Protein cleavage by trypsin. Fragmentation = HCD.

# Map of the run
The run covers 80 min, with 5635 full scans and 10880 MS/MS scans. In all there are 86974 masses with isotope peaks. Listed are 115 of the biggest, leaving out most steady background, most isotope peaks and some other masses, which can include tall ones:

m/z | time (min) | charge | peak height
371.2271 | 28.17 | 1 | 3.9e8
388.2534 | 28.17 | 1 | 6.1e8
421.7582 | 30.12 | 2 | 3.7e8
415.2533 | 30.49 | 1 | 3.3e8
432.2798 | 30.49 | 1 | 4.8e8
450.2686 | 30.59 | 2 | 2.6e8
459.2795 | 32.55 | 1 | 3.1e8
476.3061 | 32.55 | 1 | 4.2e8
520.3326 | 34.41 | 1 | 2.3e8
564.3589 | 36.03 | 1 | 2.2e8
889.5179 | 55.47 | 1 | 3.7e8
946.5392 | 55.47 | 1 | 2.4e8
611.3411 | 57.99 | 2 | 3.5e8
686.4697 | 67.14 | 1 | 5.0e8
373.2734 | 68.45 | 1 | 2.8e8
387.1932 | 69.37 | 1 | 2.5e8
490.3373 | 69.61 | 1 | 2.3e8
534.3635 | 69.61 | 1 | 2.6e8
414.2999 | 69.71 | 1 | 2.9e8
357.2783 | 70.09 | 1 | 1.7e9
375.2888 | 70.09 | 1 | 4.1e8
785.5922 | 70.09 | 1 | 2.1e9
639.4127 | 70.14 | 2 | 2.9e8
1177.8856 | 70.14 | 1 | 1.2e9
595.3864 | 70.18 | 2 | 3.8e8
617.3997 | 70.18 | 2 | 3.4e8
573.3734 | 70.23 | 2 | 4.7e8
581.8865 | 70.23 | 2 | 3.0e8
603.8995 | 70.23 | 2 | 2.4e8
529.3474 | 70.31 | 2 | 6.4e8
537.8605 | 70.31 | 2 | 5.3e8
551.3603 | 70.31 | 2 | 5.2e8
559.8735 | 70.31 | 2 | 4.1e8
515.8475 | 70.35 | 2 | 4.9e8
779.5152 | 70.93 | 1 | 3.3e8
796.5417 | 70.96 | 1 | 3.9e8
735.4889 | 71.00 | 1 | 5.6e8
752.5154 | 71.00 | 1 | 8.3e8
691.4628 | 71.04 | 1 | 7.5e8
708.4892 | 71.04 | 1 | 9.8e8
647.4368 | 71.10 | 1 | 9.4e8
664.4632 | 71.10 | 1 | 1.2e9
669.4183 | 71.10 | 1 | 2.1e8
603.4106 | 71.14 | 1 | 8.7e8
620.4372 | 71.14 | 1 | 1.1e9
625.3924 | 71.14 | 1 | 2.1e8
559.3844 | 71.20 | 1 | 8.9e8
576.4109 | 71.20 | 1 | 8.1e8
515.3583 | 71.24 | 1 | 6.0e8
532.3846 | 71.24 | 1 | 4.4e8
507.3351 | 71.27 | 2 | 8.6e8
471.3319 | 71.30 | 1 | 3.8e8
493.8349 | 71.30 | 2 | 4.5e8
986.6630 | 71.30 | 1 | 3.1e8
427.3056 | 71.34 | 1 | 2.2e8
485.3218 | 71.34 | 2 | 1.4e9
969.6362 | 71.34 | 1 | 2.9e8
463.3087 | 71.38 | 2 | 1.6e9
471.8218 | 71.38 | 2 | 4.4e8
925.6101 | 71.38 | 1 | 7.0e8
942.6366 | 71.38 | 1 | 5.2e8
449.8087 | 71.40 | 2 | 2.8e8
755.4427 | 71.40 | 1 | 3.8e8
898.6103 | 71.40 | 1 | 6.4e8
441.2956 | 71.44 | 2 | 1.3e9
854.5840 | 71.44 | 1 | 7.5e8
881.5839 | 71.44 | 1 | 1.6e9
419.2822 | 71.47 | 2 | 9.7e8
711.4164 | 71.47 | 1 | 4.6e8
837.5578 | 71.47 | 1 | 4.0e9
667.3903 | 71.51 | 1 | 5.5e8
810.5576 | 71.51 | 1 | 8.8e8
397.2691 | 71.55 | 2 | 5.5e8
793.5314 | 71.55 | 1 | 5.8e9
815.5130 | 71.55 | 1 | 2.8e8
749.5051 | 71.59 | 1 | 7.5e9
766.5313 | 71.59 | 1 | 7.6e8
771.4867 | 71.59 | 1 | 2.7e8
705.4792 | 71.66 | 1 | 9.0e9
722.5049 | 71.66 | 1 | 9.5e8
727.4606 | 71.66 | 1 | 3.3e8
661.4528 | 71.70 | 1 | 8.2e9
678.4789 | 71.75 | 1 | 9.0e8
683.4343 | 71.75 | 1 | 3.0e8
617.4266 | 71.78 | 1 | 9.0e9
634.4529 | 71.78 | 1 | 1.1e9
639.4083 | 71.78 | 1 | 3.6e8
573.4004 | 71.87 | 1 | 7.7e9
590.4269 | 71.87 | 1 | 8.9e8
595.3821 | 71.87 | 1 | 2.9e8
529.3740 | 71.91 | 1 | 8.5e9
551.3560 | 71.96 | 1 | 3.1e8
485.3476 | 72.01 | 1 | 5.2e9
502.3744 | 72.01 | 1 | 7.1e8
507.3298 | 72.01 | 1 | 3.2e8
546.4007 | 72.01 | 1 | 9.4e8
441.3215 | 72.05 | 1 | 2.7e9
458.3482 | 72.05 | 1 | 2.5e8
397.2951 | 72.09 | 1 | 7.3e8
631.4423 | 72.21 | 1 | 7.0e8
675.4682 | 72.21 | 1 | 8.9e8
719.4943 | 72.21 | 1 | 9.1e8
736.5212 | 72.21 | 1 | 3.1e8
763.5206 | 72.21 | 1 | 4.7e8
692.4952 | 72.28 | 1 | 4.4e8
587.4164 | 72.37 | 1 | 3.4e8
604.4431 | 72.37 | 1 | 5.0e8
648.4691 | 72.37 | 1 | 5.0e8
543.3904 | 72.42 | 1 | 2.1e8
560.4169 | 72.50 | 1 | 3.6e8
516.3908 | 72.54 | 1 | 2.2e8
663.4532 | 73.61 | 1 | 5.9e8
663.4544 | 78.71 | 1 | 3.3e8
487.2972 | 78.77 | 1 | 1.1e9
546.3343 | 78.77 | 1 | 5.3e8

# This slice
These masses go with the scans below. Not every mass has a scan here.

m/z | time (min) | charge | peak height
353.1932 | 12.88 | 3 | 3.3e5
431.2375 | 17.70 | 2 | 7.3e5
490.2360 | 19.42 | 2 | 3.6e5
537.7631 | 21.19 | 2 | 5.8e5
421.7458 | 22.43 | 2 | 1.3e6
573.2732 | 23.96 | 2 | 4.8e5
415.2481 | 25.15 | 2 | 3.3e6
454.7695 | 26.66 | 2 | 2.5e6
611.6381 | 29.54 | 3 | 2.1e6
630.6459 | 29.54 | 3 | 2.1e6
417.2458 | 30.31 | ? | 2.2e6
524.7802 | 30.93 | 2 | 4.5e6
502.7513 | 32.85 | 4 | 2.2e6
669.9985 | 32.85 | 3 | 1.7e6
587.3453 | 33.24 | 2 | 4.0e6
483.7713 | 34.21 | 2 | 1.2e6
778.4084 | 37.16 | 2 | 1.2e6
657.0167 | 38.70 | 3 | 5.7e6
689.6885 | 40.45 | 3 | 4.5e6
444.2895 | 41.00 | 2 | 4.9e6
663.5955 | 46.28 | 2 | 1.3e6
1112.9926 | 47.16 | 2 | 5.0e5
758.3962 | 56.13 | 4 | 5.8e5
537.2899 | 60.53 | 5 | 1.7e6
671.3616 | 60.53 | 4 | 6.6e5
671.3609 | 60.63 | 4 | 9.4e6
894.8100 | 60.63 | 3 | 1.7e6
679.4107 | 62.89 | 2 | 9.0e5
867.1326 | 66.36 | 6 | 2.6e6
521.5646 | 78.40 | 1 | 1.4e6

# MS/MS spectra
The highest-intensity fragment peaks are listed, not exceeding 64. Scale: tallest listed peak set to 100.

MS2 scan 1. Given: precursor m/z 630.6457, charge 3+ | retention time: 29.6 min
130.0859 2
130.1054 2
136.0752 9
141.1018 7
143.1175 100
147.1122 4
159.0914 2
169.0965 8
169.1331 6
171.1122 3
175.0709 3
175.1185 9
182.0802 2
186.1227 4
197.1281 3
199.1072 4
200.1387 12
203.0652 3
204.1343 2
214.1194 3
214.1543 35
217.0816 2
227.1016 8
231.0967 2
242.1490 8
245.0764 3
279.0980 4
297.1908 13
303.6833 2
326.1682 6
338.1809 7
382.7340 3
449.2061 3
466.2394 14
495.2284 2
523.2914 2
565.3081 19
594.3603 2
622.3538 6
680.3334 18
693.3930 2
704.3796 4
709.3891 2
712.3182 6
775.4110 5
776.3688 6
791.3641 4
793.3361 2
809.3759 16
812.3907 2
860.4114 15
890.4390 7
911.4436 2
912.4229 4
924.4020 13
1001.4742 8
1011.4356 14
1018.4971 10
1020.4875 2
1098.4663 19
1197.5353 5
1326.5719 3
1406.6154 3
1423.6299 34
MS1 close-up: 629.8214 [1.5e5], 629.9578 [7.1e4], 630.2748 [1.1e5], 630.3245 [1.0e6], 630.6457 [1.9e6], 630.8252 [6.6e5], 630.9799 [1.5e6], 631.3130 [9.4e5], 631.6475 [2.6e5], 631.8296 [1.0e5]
Annotated peaks: y(1) +R at 175.1185, y(2) +Y at 338.1809, y(3) +Q at 466.2394, y(4) +V at 565.3081, y(5) +D at 680.3334, y(6) +E at 809.3759, y(7) +D at 924.4020, y(8) +S at 1011.4356, y(9) +S at 1098.4663, y(10) +V at 1197.5353, y(11) +E at 1326.5719, y(12) +P at 1423.6299, y(12)^2 at 712.3182, y(13)^2 +K at 776.3688, y(15)^2 +PA at 860.4114, b(1) +[Carbamidomethyl]-L at 171.1122, b(6) at 693.3930, y(6)-18 at 791.3641, a(1) at 143.1175, PA-28 internal at 141.1018, PA internal at 169.0965, SS internal at 175.0709, PE-28 internal at 199.1072, AK internal at 200.1387, SD internal at 203.0652, DE-28 internal at 217.0816, PE internal at 227.1016, DE internal at 245.0764, PAK internal at 297.1908, PEV internal at 326.1682, PAKPEV internal at 622.3538, imm(Y) at 136.0752
Suggested sequence: [Carbamidomethyl]-LPAKPEVSSDEDVQYR
Posterior probability: 90%
Other possibilities: none

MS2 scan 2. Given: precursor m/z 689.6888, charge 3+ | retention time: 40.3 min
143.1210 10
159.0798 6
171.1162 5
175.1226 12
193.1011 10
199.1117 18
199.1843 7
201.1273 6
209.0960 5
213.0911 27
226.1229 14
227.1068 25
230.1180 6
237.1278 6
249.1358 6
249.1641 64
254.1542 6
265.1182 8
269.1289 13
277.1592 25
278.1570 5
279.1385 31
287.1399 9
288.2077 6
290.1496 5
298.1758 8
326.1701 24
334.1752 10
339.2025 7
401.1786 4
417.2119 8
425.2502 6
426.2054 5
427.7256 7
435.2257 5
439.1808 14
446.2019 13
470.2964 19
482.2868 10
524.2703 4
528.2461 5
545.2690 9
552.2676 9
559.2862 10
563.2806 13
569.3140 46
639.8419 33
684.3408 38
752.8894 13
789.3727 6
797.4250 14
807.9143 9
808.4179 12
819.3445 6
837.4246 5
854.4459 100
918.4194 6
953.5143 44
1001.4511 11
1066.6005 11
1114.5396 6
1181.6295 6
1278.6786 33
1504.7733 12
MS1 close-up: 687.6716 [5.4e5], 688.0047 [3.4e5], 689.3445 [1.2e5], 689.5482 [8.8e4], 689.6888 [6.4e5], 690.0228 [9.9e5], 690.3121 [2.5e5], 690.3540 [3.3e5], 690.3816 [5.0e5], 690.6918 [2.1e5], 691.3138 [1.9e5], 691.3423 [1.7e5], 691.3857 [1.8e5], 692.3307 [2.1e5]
Annotated peaks: y(4) at 482.2868, y(5) +S at 569.3140, y(6) +D at 684.3408, y(7) +L at 797.4250, y(8) +G at 854.4459, y(8)^2 at 427.7256, y(9) +V at 953.5143, y(10) +I at 1066.6005, y(11) +D at 1181.6295, y(12) +P at 1278.6786, y(12)^2 at 639.8419, y(14) +PE at 1504.7733, y(14)^2 at 752.8894, b(3) +YLG at 334.1752, b(4) +T at 435.2257, b(5) +Q at 563.2806, b(7) +PE at 789.3727, b(9) +PD at 1001.4511, b(10) +I at 1114.5396, y(8)-17 at 837.4246, y(15)-18^2 at 807.9143, b(4)-18 at 417.2119, b(5)-18 at 545.2690, PDI internal at 326.1701, PEPD internal at 439.1808, PEPDI internal at 552.2676, y(15)-18^2 isotope at 808.4179
Suggested sequence: YLGTQPEPDIVGLDSGHIR
Posterior probability: 99%
Other possibilities: none

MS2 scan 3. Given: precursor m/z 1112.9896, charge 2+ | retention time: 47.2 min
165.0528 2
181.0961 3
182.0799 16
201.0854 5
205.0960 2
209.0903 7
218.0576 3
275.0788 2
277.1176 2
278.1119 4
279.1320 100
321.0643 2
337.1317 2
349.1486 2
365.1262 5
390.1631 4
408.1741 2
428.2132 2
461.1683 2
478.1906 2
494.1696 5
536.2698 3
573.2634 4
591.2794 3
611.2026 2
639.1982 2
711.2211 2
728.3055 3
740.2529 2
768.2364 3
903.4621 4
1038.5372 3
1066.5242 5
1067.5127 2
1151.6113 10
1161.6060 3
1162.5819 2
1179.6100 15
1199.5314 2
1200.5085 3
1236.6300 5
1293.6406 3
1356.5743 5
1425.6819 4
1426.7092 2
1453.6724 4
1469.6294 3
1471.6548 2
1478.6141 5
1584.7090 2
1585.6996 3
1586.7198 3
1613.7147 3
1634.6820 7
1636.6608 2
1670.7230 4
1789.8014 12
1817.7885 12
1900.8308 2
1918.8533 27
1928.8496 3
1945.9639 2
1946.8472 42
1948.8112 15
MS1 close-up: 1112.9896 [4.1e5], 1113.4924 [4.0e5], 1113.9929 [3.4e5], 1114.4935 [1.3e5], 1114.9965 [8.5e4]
Annotated peaks: y(1) +Y at 182.0799, y(2) +P at 279.1320, y(3) +E at 408.1741, y(12) at 1478.6141, y(14) +GV at 1634.6820, b(2) +EA at 201.0854, b(4) +YN at 478.1906, b(5) +L at 591.2794, b(8) +GVR at 903.4621, b(9) +Y at 1066.5242, b(10) +I at 1179.6100, b(11) +G at 1236.6300, b(12) +G at 1293.6406, b(13) +C[Carbamidomethyl] at 1453.6724, b(14) +C[Carbamidomethyl] at 1613.7147, b(15) +G at 1670.7230, b(16) +F at 1817.7885, b(17) +E at 1946.8472, y(3)-18 at 390.1631, b(4)-17 at 461.1683, b(5)-18 at 573.2634, b(10)-18 at 1161.6060, b(10)-17 at 1162.5819, b(17)-18 at 1928.8496, a(10) at 1151.6113, a(13) at 1425.6819, a(16) at 1789.8014, a(17) at 1918.8533, GF internal at 205.0960, GC[Carbamidomethyl] internal at 218.0576, GGC[Carbamidomethyl] internal at 275.0788, FE internal at 277.1176, YN internal at 278.1119, C[Carbamidomethyl]C[Carbamidomethyl] internal at 321.0643, AYN internal at 349.1486, C[Carbamidomethyl]GF internal at 365.1262, C[Carbamidomethyl]GFE internal at 494.1696
Suggested sequence: EAYNLGVRYIGGC[Carbamidomethyl]C[Carbamidomethyl]GFEPY
Posterior probability: 99%
Other possibilities: none

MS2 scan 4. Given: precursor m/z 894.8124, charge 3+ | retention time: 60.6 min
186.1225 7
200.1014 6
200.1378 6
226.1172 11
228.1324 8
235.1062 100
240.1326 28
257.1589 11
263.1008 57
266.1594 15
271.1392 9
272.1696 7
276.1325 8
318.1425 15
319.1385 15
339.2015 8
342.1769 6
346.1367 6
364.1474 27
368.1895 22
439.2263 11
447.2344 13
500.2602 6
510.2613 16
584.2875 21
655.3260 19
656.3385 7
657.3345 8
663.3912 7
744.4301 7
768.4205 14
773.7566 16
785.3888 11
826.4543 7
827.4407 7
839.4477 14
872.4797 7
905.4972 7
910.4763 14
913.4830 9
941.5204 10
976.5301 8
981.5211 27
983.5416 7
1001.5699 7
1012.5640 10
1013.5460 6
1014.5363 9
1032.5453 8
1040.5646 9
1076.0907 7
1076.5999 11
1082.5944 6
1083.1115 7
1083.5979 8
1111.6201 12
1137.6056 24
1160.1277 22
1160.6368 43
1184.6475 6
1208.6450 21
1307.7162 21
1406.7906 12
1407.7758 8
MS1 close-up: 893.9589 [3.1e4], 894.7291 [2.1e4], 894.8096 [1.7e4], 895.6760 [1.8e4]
Annotated peaks: y(2) +YH at 319.1385, y(3) +K at 447.2344, y(4) +H at 584.2875, y(5) +A at 655.3260, y(6) +L at 768.4205, y(7) +A at 839.4477, y(8) +A at 910.4763, y(9) +A at 981.5211, y(11) +GV at 1137.6056, y(12) +A at 1208.6450, y(13) +V at 1307.7162, y(14) +V at 1406.7906, y(17)^2 +FQK at 905.4972, y(19)^2 +AA at 976.5301, y(20)^2 +Q at 1040.5646, y(21)^2 +A at 1076.0907, y(22)^2 +A at 1111.6201, y(23)^2 +P at 1160.1277, y(23)^3 at 773.7566, b(2) +DF at 263.1008, b(3) +T at 364.1474, b(21)^2 at 1014.5363, b(3)-18 at 346.1367, b(19)-18^2 at 913.4830, a(2) at 235.1062, AQ internal at 200.1014, VAG internal at 228.1324, PAA internal at 240.1326, QK internal at 257.1589, HK internal at 266.1594, AAQ internal at 271.1392, FQ internal at 276.1325, AAQA internal at 342.1769, PAAQ internal at 368.1895, PAAQA internal at 439.2263, AHKY internal at 500.2602, PAAQAA internal at 510.2613, y(21)^2 isotope at 1076.5999, y(23)^2 isotope at 1160.6368
Suggested sequence: DFTPAAQAAFQKVVAGVAAALAHKYH
Posterior probability: 99%
Other possibilities: none

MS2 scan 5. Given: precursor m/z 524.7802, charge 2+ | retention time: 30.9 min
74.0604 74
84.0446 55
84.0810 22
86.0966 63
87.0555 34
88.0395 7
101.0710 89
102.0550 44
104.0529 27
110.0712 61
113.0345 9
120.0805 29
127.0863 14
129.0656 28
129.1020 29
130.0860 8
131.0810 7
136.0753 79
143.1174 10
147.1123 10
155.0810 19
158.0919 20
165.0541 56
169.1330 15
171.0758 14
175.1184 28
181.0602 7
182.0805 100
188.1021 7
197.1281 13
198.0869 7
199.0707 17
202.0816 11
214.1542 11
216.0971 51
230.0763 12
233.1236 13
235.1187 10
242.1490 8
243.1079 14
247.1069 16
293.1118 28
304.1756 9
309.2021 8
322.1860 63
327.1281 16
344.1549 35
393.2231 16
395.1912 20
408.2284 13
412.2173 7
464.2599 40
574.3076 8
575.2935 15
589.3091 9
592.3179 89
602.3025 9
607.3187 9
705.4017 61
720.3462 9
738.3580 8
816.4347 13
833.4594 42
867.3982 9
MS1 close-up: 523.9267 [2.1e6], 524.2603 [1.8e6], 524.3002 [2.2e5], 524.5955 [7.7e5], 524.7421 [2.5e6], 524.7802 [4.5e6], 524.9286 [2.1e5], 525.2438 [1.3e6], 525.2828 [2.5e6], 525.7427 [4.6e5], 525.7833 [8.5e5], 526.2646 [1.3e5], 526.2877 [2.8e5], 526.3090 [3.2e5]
Annotated peaks: y(1) +R at 175.1184, y(2) +F at 322.1860, y(3) +A at 393.2231, y(4) +A at 464.2599, y(5) +Q at 592.3179, y(6) +I at 705.4017, y(7) +Q at 833.4594, b(2) +TN at 216.0971, b(3) +Q at 344.1549, y(1)-17 at 158.0919, y(2)-18 at 304.1756, y(5)-17 at 575.2935, y(7)-17 at 816.4347, b(2)-18 at 198.0869, b(2)-17 at 199.0707, b(3)-17 at 327.1281, a(1) at 74.0604, a(2) at 188.1021, QI-28 internal at 214.1542, QI internal at 242.1490, NQ internal at 243.1079, imm(Q-17) at 84.0446, imm(L/I) at 86.0966, imm(N) at 87.0555, imm(Q) at 101.0710, imm(F) at 120.0805
Suggested sequence: TNQIQAAFR
Posterior probability: 99%
Other possibilities: none

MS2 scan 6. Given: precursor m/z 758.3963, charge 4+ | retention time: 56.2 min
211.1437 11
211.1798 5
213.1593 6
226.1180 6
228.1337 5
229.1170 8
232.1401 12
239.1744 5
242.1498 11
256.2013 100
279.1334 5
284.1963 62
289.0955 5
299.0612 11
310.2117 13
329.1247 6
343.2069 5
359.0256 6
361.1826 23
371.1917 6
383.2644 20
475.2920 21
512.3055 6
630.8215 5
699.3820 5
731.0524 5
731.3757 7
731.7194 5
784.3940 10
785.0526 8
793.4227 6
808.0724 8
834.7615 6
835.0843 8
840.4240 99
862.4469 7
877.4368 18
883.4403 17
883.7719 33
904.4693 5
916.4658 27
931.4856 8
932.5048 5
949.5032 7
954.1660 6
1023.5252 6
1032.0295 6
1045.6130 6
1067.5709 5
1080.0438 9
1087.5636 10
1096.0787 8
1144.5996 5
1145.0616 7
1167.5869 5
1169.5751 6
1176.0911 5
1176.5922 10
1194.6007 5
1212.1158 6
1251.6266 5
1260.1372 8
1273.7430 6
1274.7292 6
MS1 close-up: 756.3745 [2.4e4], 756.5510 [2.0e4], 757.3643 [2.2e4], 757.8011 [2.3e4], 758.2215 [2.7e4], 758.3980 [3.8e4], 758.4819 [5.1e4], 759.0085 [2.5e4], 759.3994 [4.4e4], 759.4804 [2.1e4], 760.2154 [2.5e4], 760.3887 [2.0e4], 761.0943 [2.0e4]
Annotated peaks: y(2) +GR at 232.1401, y(3) +E at 361.1826, y(15)^2 at 904.4693, y(18)^2 +ALA at 1032.0295, y(19)^2 +A at 1067.5709, y(20)^2 +G at 1096.0787, y(20)^3 at 731.0524, y(21)^2 +C[Carbamidomethyl] at 1176.0911, y(21)^3 at 784.3940, y(22)^3 +A at 808.0724, y(23)^2 +P at 1260.1372, y(24)^3 +E at 883.4403, y(25)^3 +V at 916.4658, y(26)^3 +L at 954.1660, b(2) +[Carbamidomethyl]-IL at 284.1963, b(3) +V at 383.2644, b(4) +E at 512.3055, b(7) +PAC[Carbamidomethyl] at 840.4240, y(16)-17^2 at 931.4856, y(18)-17^2 at 1023.5252, y(20)-17^2 at 1087.5636, y(21)-17^2 at 1167.5869, y(23)-17^2 at 1251.6266, a(2) at 256.2013, LV internal at 213.1593, VE internal at 229.1170, LQ internal at 242.1498, AC[Carbamidomethyl]G internal at 289.0955, SRV internal at 343.2069, y(24)^3 isotope at 883.7719, y(21)^2 isotope at 1176.5922
Suggested sequence: [Carbamidomethyl]-ILVEPAC[Carbamidomethyl]GAALAAVYSRVVC[Carbamidomethyl]RLQDEGR
Posterior probability: 35%
Other possibilities: none of these (65%)

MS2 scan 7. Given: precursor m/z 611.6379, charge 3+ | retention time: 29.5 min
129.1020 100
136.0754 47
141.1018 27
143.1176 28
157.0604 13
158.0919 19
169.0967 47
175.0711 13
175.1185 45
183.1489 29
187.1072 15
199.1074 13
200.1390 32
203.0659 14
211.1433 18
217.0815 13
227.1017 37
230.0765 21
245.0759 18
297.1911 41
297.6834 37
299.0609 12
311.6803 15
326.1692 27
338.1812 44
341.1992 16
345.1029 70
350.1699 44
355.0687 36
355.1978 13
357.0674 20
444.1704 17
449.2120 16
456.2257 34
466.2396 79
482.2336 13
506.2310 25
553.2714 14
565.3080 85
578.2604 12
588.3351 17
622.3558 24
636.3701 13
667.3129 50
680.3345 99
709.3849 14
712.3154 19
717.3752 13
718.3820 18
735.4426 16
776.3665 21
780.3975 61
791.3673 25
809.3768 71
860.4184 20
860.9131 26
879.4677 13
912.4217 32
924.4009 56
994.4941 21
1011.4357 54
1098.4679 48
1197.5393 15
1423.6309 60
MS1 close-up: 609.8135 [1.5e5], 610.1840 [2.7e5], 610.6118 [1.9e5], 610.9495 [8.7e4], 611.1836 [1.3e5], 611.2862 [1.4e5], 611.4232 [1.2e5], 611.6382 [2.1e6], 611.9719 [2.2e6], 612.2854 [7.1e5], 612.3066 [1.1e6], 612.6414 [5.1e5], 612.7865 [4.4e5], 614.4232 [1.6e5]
Relative to scan 1, this peptide measures about 57.02 Da lighter. The peaks in common include scan 1's y(7), y(8), y(9), y(10), y(12), y(12)^2, y(13)^2 and y(15)^2. Moved by the same mass: that scan's b(6) to 636.3701.
Annotated peaks: y(1) +R at 175.1185, y(2) +Y at 338.1812, y(3) +Q at 466.2396, y(4) +V at 565.3080, y(5) +D at 680.3345, y(6) +E at 809.3768, y(7) +D at 924.4009, y(8) +S at 1011.4357, y(9) +S at 1098.4679, y(10) +V at 1197.5393, y(12) +PE at 1423.6309, y(12)^2 at 712.3154, y(13)^2 +K at 776.3665, y(15)^2 +PA at 860.4184, b(2) +LP at 211.1433, b(6) at 636.3701, b(7) +V at 735.4426, y(1)-17 at 158.0919, y(3)-17 at 449.2120, y(6)-18 at 791.3673, a(2) at 183.1489, PA-28 internal at 141.1018, SS-18 internal at 157.0604, PA internal at 169.0967, SS internal at 175.0711, VS internal at 187.1072, PE-28 internal at 199.1074, AK internal at 200.1390, SD internal at 203.0659, DE-28 internal at 217.0815, PE internal at 227.1017, DE internal at 245.0759, PAK internal at 297.1911, PEV internal at 326.1692, KPE internal at 355.1978, PAKPEV internal at 622.3558, imm(Y) at 136.0754, y(15)^2 isotope at 860.9131
Suggested sequence: LPAKPEVSSDEDVQYR
Posterior probability: 99%
Other possibilities: none

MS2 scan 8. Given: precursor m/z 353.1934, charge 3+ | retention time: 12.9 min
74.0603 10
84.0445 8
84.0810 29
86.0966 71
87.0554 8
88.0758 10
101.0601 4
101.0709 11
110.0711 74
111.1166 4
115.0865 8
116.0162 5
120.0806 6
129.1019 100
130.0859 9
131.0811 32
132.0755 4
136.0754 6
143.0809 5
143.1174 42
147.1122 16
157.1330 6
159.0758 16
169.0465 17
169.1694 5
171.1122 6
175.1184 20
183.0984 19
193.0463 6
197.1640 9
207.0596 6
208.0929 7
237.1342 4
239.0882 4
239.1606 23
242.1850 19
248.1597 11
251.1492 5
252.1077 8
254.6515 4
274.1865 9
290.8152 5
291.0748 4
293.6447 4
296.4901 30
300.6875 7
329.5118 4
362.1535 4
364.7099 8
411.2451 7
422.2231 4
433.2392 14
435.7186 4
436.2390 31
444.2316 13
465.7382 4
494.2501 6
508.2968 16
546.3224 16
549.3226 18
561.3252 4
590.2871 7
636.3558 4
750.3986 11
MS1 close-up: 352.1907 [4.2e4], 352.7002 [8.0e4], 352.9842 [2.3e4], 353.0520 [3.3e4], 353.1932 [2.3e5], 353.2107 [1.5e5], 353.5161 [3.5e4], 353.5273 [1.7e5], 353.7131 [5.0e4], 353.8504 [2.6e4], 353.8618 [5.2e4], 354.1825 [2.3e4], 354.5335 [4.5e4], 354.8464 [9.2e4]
Annotated peaks: y(1) +R at 175.1184, y(2) +V at 274.1865, y(3) +H at 411.2451, y(4) +P at 508.2968, y(4)^2 at 254.6515, y(5) +Q at 636.3558, y(6) +N at 750.3986, y(7)^2 +H at 444.2316, y(7)^3 at 296.4901, y(8)^3 +V at 329.5118, b(2) +AV at 171.1122, y(7)-17^2 at 435.7186, a(2) at 143.1174, imm(Q-17) at 84.0445, imm(N) at 87.0554, imm(Q) at 101.0709, imm(H) at 110.0711
Suggested sequence: AVHNQPHVR
Posterior probability: 98%
Other possibilities: none

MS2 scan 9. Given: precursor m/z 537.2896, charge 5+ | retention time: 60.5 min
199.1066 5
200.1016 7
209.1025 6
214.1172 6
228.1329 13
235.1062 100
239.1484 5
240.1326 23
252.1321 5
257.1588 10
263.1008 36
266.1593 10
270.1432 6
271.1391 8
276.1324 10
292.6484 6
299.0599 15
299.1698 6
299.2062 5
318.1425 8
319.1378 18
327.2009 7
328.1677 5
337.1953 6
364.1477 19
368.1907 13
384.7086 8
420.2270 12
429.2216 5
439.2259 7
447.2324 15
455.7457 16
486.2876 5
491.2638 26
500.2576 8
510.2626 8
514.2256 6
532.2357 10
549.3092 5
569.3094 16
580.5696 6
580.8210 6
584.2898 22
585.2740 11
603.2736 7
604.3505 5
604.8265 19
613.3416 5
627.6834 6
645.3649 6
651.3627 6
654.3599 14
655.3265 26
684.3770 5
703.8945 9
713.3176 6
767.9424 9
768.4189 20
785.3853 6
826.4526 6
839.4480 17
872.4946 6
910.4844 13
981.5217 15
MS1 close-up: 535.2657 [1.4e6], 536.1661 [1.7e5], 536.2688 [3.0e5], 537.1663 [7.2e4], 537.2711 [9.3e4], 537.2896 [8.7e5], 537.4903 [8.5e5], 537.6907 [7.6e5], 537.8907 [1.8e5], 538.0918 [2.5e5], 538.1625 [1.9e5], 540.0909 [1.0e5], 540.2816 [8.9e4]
The same neutral mass as scan 4, in a different charge state and at about the same time. Shared peaks include scan 4's b(3), y(2), y(3), y(4), y(5), y(7), y(8) and y(9).
Annotated peaks: y(2) +YH at 319.1378, y(3) +K at 447.2324, y(4) +H at 584.2898, y(4)^2 at 292.6484, y(5) +A at 655.3265, y(5)^2 at 328.1677, y(6)^2 +L at 384.7086, y(7) +A at 839.4480, y(7)^2 at 420.2270, y(8) +A at 910.4844, y(8)^2 at 455.7457, y(9) +A at 981.5217, y(9)^2 at 491.2638, y(11)^2 +GV at 569.3094, y(12)^2 +A at 604.8265, y(13)^2 +V at 654.3599, y(14)^2 +V at 703.8945, y(15)^2 +K at 767.9424, y(18)^3 +AFQ at 627.6834, y(19)^3 +A at 651.3627, b(2) +DF at 263.1008, b(3) +T at 364.1477, b(5) +PA at 532.2357, b(6) +A at 603.2736, y(3)-18 at 429.2216, b(5)-18 at 514.2256, b(7)-18 at 713.3176, a(2) at 235.1062, TP internal at 199.1066, AQ internal at 200.1016, AH internal at 209.1025, AAA internal at 214.1172, VAG internal at 228.1329, PAA internal at 240.1326, TPA-18 internal at 252.1321, QK internal at 257.1588, HK internal at 266.1593, TPA internal at 270.1432, AAQ internal at 271.1391, FQ internal at 276.1324, AGVA internal at 299.1698, VVAG internal at 327.2009, AHK internal at 337.1953, PAAQ internal at 368.1907, PAAQA internal at 439.2259, AHKY internal at 500.2576, PAAQAA internal at 510.2626
Suggested sequence: DFTPAAQAAFQKVVAGVAAALAHKYH
Posterior probability: 99%
Other possibilities: none

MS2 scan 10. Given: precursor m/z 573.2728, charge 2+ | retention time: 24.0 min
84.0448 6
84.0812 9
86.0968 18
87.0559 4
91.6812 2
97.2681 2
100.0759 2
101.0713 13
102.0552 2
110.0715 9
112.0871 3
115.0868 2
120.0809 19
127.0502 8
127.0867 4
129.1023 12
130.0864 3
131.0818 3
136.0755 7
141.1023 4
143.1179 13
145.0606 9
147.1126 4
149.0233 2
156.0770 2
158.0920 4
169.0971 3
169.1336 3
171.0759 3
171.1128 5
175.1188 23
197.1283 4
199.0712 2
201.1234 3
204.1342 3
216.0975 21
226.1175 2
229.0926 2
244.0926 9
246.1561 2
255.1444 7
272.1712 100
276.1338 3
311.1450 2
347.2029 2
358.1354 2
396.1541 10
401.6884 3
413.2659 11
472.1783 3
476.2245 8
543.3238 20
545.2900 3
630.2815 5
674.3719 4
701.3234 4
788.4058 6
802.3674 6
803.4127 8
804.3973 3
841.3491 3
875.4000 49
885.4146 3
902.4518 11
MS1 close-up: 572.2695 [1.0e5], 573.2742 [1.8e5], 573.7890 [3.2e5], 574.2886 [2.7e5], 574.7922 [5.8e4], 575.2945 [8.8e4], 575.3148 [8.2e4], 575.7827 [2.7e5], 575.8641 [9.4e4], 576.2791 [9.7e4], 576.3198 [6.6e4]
Annotated peaks: y(1) +R at 175.1188, y(2) +A at 246.1561, y(3) +T at 347.2029, y(5) +PV at 543.3238, y(7) +NM at 788.4058, y(8) +N at 902.4518, b(2) +[Carbamidomethyl]-DA at 244.0926, b(3) +N at 358.1354, b(4) +N at 472.1783, y(1)-17 at 158.0920, a(1) at 145.0606, a(2) at 216.0975, PV-28 internal at 169.1336, PV internal at 197.1283, VT internal at 201.1234, NN internal at 229.0926, imm(N) at 87.0559, imm(R-17) at 112.0871
Suggested sequence: [Carbamidomethyl]-DANNMPVTAR
Posterior probability: 70%
Other possibilities: none of these (30%)

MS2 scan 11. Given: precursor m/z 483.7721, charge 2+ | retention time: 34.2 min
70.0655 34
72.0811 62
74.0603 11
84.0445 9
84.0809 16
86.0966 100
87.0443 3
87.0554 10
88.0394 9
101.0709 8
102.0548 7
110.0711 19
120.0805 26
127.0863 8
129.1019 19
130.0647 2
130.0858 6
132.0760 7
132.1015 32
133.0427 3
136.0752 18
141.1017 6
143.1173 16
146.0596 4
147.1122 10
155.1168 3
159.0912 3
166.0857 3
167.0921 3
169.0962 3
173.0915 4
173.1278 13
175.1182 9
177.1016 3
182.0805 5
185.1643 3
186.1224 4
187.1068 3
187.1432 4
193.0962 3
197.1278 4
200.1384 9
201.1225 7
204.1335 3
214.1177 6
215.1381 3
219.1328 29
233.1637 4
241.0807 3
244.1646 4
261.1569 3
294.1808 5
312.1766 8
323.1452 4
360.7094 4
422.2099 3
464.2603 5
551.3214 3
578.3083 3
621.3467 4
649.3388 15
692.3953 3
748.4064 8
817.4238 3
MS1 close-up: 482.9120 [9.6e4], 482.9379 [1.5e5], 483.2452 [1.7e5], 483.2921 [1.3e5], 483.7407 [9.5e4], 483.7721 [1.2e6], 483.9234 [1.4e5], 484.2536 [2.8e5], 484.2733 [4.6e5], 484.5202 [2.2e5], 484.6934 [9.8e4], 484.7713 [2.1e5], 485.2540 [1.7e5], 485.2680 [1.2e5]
Annotated peaks: y(1) +L at 132.1015, y(2) +S at 219.1328, b(2) +VN at 214.1177, b(4) +IH at 464.2603, b(7) +GGA at 649.3388, b(8) +V at 748.4064, y(2)-18 at 201.1225, b(9)-18 at 817.4238, a(2) at 186.1224, a(7) at 621.3467, VS-18 internal at 169.0962, VS internal at 187.1068, HGGA internal at 323.1452, NIHG internal at 422.2099, imm(V) at 72.0811, imm(L/I) at 86.0966, imm(N) at 87.0554, imm(H) at 110.0711
Suggested sequence: VNIHGGAVSL
Posterior probability: 99%
Other possibilities: none

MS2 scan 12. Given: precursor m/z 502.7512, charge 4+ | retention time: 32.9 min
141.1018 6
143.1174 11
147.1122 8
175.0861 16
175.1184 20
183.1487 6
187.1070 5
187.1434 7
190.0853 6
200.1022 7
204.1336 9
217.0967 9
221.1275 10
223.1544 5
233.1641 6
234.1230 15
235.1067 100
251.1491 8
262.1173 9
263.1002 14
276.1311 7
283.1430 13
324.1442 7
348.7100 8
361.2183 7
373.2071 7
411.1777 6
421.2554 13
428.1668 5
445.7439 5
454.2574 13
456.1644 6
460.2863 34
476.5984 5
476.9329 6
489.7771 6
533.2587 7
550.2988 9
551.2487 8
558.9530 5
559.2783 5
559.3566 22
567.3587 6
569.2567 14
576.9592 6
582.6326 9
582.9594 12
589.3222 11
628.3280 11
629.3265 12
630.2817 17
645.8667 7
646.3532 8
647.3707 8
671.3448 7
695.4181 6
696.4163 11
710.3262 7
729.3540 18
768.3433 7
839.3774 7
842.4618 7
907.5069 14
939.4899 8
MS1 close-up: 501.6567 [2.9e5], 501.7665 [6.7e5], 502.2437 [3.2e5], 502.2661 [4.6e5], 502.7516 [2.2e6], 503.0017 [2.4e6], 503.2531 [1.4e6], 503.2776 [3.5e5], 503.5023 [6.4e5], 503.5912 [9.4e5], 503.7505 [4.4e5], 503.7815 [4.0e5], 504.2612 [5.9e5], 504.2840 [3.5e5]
Annotated peaks: y(1) +R at 175.1184, y(3) +VS at 361.2183, y(4) +V at 460.2863, y(5) +V at 559.3566, y(6) +H at 696.4163, y(6)^2 at 348.7100, y(8) +PN at 907.5069, y(8)^2 at 454.2574, y(9)^2 +A at 489.7771, y(11)^2 +AQ at 589.3222, y(12)^2 +L at 645.8667, y(13)^3 +H at 476.5984, y(15)^3 +SC[Carbamidomethyl] at 558.9530, y(16)^3 +A at 582.6326, b(2) +DF at 263.1002, y(8)-17^2 at 445.7439, a(2) at 235.1067, VS internal at 187.1070, AQ internal at 200.1022, HL-28 internal at 223.1544, HL internal at 251.1491, C[Carbamidomethyl]HL internal at 411.1777, ASC[Carbamidomethyl]H internal at 456.1644, y(13)^3 isotope at 476.9329
Suggested sequence: DFASC[Carbamidomethyl]HLAQAPNHVVVSR
Posterior probability: 99%
Other possibilities: none

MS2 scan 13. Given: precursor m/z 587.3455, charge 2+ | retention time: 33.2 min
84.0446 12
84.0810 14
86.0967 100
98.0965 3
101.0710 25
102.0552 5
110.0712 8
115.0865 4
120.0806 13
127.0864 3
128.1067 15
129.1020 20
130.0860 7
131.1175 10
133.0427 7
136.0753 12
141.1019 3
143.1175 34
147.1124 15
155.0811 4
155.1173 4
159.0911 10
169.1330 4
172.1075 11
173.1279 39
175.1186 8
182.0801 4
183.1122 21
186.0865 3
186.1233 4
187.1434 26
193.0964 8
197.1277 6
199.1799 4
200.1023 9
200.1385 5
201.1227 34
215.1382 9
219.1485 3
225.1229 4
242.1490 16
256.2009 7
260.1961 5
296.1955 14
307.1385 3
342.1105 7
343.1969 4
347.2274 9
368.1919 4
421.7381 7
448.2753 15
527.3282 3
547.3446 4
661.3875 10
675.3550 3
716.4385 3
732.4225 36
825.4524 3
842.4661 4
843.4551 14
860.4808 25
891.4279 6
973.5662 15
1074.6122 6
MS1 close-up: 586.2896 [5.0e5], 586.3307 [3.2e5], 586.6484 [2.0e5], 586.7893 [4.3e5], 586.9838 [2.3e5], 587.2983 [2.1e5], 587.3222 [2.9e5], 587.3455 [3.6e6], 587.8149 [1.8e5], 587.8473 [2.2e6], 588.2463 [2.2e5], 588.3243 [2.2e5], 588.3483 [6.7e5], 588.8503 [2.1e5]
Annotated peaks: y(1) +K at 147.1124, y(2) +I at 260.1961, y(3) +S at 347.2274, y(4) +T at 448.2753, y(5) +V at 547.3446, y(6) +N at 661.3875, y(7) +A at 732.4225, y(8) +Q at 860.4808, y(9) +L at 973.5662, y(10) +T at 1074.6122, b(2) +VT at 201.1227, y(1)-18 at 129.1020, y(1)-17 at 130.0860, y(8)-18 at 842.4661, y(8)-17 at 843.4551, y(8)-18^2 at 421.7381, b(2)-18 at 183.1122, b(3)-18 at 296.1955, a(2) at 173.1279, QA-28 internal at 172.1075, AN internal at 186.0865, TL-28 internal at 187.1434, TL-18 internal at 197.1277, QA internal at 200.1023, TL internal at 215.1382, LQ internal at 242.1490, TLQ internal at 343.1969, imm(Q-17) at 84.0446, imm(K-17) at 84.0810, imm(L/I) at 86.0967, imm(Q) at 101.0710
Suggested sequence: VTLQANVTSIK
Posterior probability: 99%
Other possibilities: none

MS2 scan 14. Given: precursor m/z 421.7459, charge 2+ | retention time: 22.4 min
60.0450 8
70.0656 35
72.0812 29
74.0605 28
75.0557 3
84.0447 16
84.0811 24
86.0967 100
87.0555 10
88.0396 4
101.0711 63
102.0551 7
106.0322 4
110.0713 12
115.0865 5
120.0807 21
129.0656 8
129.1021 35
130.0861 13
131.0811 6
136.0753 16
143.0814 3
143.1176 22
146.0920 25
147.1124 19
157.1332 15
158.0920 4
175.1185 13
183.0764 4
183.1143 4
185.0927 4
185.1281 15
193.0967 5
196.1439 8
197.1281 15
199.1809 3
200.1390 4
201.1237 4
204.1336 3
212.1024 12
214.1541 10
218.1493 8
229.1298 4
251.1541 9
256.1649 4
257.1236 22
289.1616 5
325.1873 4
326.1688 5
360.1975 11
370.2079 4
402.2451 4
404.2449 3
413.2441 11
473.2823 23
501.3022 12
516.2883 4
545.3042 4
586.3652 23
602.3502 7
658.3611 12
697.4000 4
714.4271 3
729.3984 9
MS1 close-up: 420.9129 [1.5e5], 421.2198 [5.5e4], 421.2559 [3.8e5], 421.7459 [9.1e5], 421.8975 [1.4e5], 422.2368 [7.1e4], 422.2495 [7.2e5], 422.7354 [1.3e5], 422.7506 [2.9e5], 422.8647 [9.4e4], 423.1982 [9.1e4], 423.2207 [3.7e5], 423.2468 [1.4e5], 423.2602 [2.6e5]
Annotated peaks: y(1) +R at 175.1185, y(3) +GG at 289.1616, y(4) +A at 360.1975, y(5) +L at 473.2823, y(6) +I at 586.3652, y(7) +Q at 714.4271, b(1) +[Carbamidomethyl]-A at 129.0656, b(2) +Q at 257.1236, b(3) +I at 370.2079, y(1)-17 at 158.0920, y(7)-17 at 697.4000, a(1) at 101.0711, a(2) at 229.1298, imm(Q-17) at 84.0447, imm(L/I) at 86.0967
Suggested sequence: [Carbamidomethyl]-AQILAGGR
Posterior probability: 90%
Other possibilities: none

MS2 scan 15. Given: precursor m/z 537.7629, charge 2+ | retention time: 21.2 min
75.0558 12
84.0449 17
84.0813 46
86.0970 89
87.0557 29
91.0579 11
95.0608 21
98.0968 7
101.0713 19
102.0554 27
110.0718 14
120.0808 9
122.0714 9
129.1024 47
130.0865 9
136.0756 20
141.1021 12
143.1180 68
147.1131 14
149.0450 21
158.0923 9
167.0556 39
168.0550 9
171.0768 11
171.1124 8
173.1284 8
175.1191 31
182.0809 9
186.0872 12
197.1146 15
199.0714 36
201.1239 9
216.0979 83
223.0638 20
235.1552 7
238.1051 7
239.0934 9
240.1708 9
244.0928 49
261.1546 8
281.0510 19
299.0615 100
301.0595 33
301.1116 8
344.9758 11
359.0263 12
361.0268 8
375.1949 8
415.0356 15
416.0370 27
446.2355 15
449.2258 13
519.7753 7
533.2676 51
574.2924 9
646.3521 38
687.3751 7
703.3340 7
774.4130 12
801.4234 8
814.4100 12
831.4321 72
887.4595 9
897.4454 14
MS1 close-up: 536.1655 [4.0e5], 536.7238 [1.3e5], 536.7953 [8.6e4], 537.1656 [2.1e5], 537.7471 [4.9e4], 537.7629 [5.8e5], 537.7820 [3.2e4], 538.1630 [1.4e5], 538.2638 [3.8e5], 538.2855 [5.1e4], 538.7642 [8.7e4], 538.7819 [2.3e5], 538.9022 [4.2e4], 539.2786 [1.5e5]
Annotated peaks: y(1) +R at 175.1191, y(3) +AE at 375.1949, y(4) +A at 446.2355, y(5) +S at 533.2676, y(6) +L at 646.3521, y(7) +Q at 774.4130, y(8) +G at 831.4321, b(2) +[Carbamidomethyl]-GE at 244.0928, b(3) +G at 301.1116, y(1)-17 at 158.0923, y(8)-17 at 814.4100, a(1) at 87.0557, a(2) at 216.0979, imm(E-18) at 84.0449, imm(L/I) at 86.0970, imm(Q) at 101.0713, imm(E) at 102.0554
Suggested sequence: [Carbamidomethyl]-GEGQLSAAER
Posterior probability: 60%
Other possibilities: GE[Carbamidomethyl]GQLSAAER (10%); none of these (30%)
These differ only in where the modification sits.

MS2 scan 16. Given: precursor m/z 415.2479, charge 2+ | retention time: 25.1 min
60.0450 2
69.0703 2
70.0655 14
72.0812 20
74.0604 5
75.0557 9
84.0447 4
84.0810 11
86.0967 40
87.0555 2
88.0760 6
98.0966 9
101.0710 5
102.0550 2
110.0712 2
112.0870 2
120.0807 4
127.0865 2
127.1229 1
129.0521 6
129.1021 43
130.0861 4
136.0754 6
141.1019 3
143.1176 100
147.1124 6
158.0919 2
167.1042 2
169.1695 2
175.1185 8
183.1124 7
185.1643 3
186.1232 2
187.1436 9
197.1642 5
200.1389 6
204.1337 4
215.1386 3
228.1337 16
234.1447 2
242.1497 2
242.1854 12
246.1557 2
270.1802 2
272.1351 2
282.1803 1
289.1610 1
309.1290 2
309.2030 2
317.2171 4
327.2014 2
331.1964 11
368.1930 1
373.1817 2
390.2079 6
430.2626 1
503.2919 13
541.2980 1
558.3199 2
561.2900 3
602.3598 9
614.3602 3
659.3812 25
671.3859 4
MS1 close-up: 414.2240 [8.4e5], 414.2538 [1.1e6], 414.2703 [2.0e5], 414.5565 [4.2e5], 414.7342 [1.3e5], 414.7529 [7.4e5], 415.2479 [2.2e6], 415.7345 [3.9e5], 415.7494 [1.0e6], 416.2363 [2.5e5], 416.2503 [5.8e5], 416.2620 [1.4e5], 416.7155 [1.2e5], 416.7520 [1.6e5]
Annotated peaks: y(1) +R at 175.1185, y(2) +N at 289.1610, y(3) +T at 390.2079, y(4) +I at 503.2919, y(5) +V at 602.3598, y(6) +G at 659.3812, b(2) +[Carbamidomethyl]-IG at 228.1337, b(3) +V at 327.2014, y(1)-17 at 158.0919, y(2)-17 at 272.1351, y(3)-17 at 373.1817, a(1) at 143.1176, a(2) at 200.1389, IT-28 internal at 187.1436, IT internal at 215.1386, GVI internal at 270.1802, imm(V) at 72.0812, imm(T) at 74.0604, imm(L/I) at 86.0967, imm(N) at 87.0555, imm(R-17) at 112.0870
Suggested sequence: [Carbamidomethyl]-IGVITNR
Posterior probability: 85%
Other possibilities: none of these (15%)

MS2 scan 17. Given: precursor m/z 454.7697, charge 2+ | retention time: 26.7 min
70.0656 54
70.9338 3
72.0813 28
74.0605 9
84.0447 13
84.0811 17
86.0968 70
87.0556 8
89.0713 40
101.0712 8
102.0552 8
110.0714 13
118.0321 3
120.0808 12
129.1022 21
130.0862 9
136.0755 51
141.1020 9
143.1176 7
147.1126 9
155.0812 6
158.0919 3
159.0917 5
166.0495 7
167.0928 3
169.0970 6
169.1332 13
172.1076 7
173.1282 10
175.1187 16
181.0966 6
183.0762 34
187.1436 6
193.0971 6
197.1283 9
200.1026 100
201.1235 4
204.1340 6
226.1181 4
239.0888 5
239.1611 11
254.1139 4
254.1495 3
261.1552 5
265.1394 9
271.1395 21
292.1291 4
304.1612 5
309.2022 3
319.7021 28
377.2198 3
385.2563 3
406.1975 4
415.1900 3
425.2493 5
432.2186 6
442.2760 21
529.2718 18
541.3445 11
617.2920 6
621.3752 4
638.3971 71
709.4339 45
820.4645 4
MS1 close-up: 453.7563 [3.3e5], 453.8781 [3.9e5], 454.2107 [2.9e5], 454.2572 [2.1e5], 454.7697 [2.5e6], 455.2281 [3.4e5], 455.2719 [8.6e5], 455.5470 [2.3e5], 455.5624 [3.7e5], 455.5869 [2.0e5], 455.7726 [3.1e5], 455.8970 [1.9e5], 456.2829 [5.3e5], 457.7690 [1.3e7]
Annotated peaks: y(1) +R at 175.1187, y(3) +PL at 385.2563, y(4) +G at 442.2760, y(5) +V at 541.3445, y(6) +P at 638.3971, y(6)^2 at 319.7021, y(7) +A at 709.4339, b(2) +AQ at 200.1026, b(3) +A at 271.1395, y(1)-17 at 158.0919, y(4)-17 at 425.2493, y(6)-17 at 621.3752, y(8)-17 at 820.4645, b(2)-17 at 183.0762, b(3)-17 at 254.1139, a(2) at 172.1076, AP-28 internal at 141.1020, GP internal at 155.0812, AP internal at 169.0970, PV-28 internal at 169.1332, PV internal at 197.1283, PVG internal at 254.1495, imm(P) at 70.0656, imm(V) at 72.0813, imm(Q-17) at 84.0447, imm(L/I) at 86.0968, imm(Q) at 101.0712
Suggested sequence: AQAPVGPLR
Posterior probability: 99%
Other possibilities: none

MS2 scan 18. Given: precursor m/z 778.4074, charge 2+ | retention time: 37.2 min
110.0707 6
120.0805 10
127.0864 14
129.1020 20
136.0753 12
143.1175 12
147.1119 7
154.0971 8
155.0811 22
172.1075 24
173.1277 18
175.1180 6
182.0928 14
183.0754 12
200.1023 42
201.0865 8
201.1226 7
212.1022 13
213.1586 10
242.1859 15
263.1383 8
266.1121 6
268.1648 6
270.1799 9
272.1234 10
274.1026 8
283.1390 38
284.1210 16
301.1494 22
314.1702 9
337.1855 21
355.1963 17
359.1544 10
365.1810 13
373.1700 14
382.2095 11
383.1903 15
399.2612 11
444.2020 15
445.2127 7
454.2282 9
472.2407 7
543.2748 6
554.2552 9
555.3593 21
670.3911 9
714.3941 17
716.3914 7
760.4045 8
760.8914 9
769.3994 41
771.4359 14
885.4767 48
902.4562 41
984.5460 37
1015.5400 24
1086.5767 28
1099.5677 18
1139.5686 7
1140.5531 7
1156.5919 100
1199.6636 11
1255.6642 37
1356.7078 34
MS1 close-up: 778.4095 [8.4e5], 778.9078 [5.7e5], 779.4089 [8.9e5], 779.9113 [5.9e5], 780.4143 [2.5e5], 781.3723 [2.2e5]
Annotated peaks: y(4) at 399.2612, y(5) +R at 555.3593, y(6) +D at 670.3911, y(7) +T at 771.4359, y(8) +N at 885.4767, y(9) +V at 984.5460, y(10) +D at 1099.5677, y(11) +G at 1156.5919, y(12) +V at 1255.6642, y(13) +T at 1356.7078, b(2) +QA at 200.1023, b(3) +T at 301.1494, y(11)-17 at 1139.5686, b(2)-18 at 182.0928, b(2)-17 at 183.0754, b(3)-18 at 283.1390, b(3)-17 at 284.1210, b(4)-18 at 382.2095, b(4)-17 at 383.1903, b(6)-18 at 554.2552, a(2) at 172.1075, prec-18^2 at 769.3994, PG-28 internal at 127.0864, PG internal at 155.0811, TV-28 internal at 173.1277, TV internal at 201.1226, PGL internal at 268.1648, VGD internal at 272.1234, TVGD internal at 373.1700
Suggested sequence: QATVGDVNTDRPGLL
Posterior probability: 99%
Other possibilities: none

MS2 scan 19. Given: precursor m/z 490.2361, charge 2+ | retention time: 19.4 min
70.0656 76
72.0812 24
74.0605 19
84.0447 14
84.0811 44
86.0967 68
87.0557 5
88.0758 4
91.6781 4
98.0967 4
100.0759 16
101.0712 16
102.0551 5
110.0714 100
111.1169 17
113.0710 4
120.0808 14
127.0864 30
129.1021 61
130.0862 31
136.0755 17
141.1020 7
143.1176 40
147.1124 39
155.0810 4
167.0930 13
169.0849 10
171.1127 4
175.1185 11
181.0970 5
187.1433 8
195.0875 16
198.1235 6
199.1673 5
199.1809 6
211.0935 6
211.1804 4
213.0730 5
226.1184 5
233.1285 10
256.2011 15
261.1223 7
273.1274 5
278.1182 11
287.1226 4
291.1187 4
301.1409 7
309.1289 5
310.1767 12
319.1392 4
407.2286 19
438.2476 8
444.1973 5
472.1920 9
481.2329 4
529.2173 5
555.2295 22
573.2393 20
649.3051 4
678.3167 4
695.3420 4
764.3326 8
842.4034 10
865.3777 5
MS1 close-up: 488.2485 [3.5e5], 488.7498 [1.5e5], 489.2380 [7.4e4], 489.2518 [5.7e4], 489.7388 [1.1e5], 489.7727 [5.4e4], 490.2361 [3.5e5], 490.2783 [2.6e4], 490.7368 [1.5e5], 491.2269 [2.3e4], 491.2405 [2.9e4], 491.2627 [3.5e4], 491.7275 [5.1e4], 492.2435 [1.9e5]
Annotated peaks: y(1) +K at 147.1124, y(2) +Y at 310.1767, y(3) +P at 407.2286, y(7) at 842.4034, b(2) +HG at 195.0875, b(3) +N at 309.1289, b(4) +Y at 472.1920, b(5) +T at 573.2393, b(5)^2 at 287.1226, y(1)-18 at 129.1021, y(1)-17 at 130.0862, b(3)-18 at 291.1187, b(5)-18 at 555.2295, b(5)-18^2 at 278.1182, a(2) at 167.0930, a(4) at 444.1973, prec-18^2 at 481.2329, PY-28 internal at 233.1285, PY internal at 261.1223, imm(P) at 70.0656, imm(T) at 74.0605, imm(K-17) at 84.0811, imm(N) at 87.0557, imm(H) at 110.0714, imm(Y) at 136.0755
Suggested sequence: HGNYTPYK
Posterior probability: 99%
Other possibilities: none

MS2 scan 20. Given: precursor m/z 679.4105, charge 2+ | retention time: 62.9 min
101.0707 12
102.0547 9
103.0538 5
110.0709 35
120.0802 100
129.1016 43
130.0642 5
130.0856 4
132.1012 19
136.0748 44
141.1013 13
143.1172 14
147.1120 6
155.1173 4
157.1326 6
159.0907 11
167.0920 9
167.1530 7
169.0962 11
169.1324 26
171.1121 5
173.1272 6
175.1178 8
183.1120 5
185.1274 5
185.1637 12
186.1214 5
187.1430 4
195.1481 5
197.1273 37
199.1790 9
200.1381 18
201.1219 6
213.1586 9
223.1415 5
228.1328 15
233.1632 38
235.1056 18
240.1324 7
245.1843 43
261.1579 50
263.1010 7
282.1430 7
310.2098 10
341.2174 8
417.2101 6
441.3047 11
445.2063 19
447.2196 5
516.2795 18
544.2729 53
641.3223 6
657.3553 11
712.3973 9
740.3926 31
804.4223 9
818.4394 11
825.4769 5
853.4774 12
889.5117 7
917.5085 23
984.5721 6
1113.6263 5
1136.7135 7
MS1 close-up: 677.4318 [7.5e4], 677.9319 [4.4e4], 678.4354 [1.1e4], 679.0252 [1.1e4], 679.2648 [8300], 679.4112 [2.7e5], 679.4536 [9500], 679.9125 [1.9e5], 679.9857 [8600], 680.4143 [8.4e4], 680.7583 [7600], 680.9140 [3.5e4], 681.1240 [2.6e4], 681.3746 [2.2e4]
Annotated peaks: y(1) +L at 132.1012, y(2) +I at 245.1843, y(4) +PV at 441.3047, y(9) at 984.5721, b(2) +FL at 261.1579, b(7) at 818.4394, b(8) +V at 917.5085, b(10) +PV at 1113.6263, a(2) at 233.1632, a(8) at 889.5117, PPS internal at 282.1430, PVI internal at 310.2098, PPSY internal at 445.2063, PSYV internal at 447.2196, PPSYV internal at 544.2729, PPSYVP internal at 641.3223, imm(F) at 120.0802, imm(Y) at 136.0748
Suggested sequence: FLLPPSYVPVIL
Posterior probability: 99%
Other possibilities: none

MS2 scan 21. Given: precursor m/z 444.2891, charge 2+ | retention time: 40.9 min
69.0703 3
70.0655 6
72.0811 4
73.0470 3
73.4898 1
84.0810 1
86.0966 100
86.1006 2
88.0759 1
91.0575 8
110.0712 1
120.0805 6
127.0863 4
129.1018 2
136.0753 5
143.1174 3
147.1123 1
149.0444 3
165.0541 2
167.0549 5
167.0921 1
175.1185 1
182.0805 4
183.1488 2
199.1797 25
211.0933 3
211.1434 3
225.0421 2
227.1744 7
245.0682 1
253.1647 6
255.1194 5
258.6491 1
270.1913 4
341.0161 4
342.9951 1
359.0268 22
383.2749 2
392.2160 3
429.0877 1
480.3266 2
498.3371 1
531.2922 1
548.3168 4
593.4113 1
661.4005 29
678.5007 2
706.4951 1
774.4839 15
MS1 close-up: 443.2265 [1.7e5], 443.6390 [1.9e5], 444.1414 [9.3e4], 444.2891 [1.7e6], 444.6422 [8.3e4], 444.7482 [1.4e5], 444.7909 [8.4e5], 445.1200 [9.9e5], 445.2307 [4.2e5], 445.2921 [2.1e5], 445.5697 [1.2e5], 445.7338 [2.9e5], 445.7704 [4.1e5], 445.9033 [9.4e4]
Annotated peaks: y(1) +Y at 182.0805, y(3) +PL at 392.2160, y(4) +R at 548.3168, y(5) +I at 661.4005, y(6) +L at 774.4839, b(2) +IL at 227.1744, b(5) +IRP at 593.4113, b(6) +L at 706.4951, y(4)-17 at 531.2922, a(2) at 199.1797, a(6) at 678.5007, PL-28 internal at 183.1488, PL internal at 211.1434, IR internal at 270.1913, LIR internal at 383.2749, LIRP internal at 480.3266, imm(P) at 70.0655, imm(L/I) at 86.0966, imm(Y) at 136.0753
Suggested sequence: ILIRPLY
Posterior probability: 99%
Other possibilities: none

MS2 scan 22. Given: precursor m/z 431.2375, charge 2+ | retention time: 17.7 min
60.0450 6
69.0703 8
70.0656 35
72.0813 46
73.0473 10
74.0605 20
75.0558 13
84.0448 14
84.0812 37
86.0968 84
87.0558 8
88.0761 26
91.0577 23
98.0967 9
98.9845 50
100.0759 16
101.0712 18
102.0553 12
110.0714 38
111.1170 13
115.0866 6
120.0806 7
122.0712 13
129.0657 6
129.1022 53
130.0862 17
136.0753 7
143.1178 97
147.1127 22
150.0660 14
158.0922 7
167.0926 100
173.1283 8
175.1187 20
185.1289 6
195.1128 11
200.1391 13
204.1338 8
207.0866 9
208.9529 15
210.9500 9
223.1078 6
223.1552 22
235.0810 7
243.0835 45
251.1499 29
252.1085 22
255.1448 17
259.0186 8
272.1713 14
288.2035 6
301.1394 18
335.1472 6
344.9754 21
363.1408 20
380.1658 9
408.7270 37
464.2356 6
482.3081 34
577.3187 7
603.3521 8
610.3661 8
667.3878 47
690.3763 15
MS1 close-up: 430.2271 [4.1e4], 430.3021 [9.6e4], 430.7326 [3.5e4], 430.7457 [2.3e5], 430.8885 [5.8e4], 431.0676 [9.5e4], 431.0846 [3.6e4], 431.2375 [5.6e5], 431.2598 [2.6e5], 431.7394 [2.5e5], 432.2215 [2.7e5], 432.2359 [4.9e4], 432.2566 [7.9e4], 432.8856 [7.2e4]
Annotated peaks: y(1) +R at 175.1187, y(2) +P at 272.1713, y(4) +PI at 482.3081, y(5) +Q at 610.3661, y(6) +G at 667.3878, b(2) +[Carbamidomethyl]-HG at 252.1085, b(3) +Q at 380.1658, y(1)-17 at 158.0922, y(2)-17 at 255.1448, b(3)-17 at 363.1408, a(1) at 167.0926, imm(P) at 70.0656, imm(Q-17) at 84.0448, imm(L/I) at 86.0968, imm(Q) at 101.0712, imm(H) at 110.0714
Suggested sequence: [Carbamidomethyl]-HGQPIPR
Posterior probability: 50%
Other possibilities: H[Carbamidomethyl]GQPIPR (35%)
These differ only in where the modification sits.

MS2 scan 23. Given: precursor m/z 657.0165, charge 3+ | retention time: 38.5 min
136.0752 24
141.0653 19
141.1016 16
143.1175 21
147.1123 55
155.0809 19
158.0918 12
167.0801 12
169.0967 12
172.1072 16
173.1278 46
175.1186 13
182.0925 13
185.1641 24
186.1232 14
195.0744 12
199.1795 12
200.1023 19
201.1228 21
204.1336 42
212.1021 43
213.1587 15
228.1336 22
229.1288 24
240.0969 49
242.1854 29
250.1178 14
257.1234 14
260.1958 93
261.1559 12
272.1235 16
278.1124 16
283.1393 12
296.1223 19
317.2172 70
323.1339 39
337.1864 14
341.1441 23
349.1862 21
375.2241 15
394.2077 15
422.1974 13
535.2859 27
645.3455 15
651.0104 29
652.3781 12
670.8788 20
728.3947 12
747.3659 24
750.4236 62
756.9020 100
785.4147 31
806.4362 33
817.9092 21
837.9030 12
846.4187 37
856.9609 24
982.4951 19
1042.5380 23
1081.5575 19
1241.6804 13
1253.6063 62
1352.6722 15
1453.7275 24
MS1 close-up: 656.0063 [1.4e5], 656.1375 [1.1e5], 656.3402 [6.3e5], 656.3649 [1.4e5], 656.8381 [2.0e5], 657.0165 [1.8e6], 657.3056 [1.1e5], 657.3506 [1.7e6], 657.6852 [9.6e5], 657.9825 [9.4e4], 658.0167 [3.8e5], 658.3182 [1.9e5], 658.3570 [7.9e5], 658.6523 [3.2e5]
Annotated peaks: nothing assigned
Suggested sequence: no confident match

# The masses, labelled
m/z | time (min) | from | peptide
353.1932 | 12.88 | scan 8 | AVHNQPHVR
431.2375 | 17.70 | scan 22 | [Carbamidomethyl]-HGQPIPR (site uncertain)
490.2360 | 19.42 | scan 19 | HGNYTPYK
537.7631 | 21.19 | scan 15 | [Carbamidomethyl]-GEGQLSAAER (uncertain)
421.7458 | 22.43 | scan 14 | [Carbamidomethyl]-AQILAGGR
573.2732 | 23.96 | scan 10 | [Carbamidomethyl]-DANNMPVTAR (uncertain)
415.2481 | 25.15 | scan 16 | [Carbamidomethyl]-IGVITNR
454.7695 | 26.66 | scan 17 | AQAPVGPLR
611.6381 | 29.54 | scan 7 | LPAKPEVSSDEDVQYR
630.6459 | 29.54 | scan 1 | [Carbamidomethyl]-LPAKPEVSSDEDVQYR
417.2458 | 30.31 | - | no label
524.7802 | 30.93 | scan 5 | TNQIQAAFR
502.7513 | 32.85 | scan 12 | DFASC[Carbamidomethyl]HLAQAPNHVVVSR
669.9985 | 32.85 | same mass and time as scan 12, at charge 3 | DFASC[Carbamidomethyl]HLAQAPNHVVVSR
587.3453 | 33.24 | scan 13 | VTLQANVTSIK
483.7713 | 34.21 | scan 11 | VNIHGGAVSL
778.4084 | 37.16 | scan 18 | QATVGDVNTDRPGLL
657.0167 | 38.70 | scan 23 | no label
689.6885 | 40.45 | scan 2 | YLGTQPEPDIVGLDSGHIR
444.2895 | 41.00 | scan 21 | ILIRPLY
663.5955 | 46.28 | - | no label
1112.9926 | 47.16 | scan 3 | EAYNLGVRYIGGC[Carbamidomethyl]C[Carbamidomethyl]GFEPY
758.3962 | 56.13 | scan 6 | [Carbamidomethyl]-ILVEPAC[Carbamidomethyl]GAALAAVYSRVVC[Carbamidomethyl]RLQDEGR (only a guess)
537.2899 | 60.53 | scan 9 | DFTPAAQAAFQKVVAGVAAALAHKYH
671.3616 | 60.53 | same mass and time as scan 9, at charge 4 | DFTPAAQAAFQKVVAGVAAALAHKYH
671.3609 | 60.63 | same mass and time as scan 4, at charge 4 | DFTPAAQAAFQKVVAGVAAALAHKYH
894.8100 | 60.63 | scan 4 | DFTPAAQAAFQKVVAGVAAALAHKYH
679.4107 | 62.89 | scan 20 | FLLPPSYVPVIL
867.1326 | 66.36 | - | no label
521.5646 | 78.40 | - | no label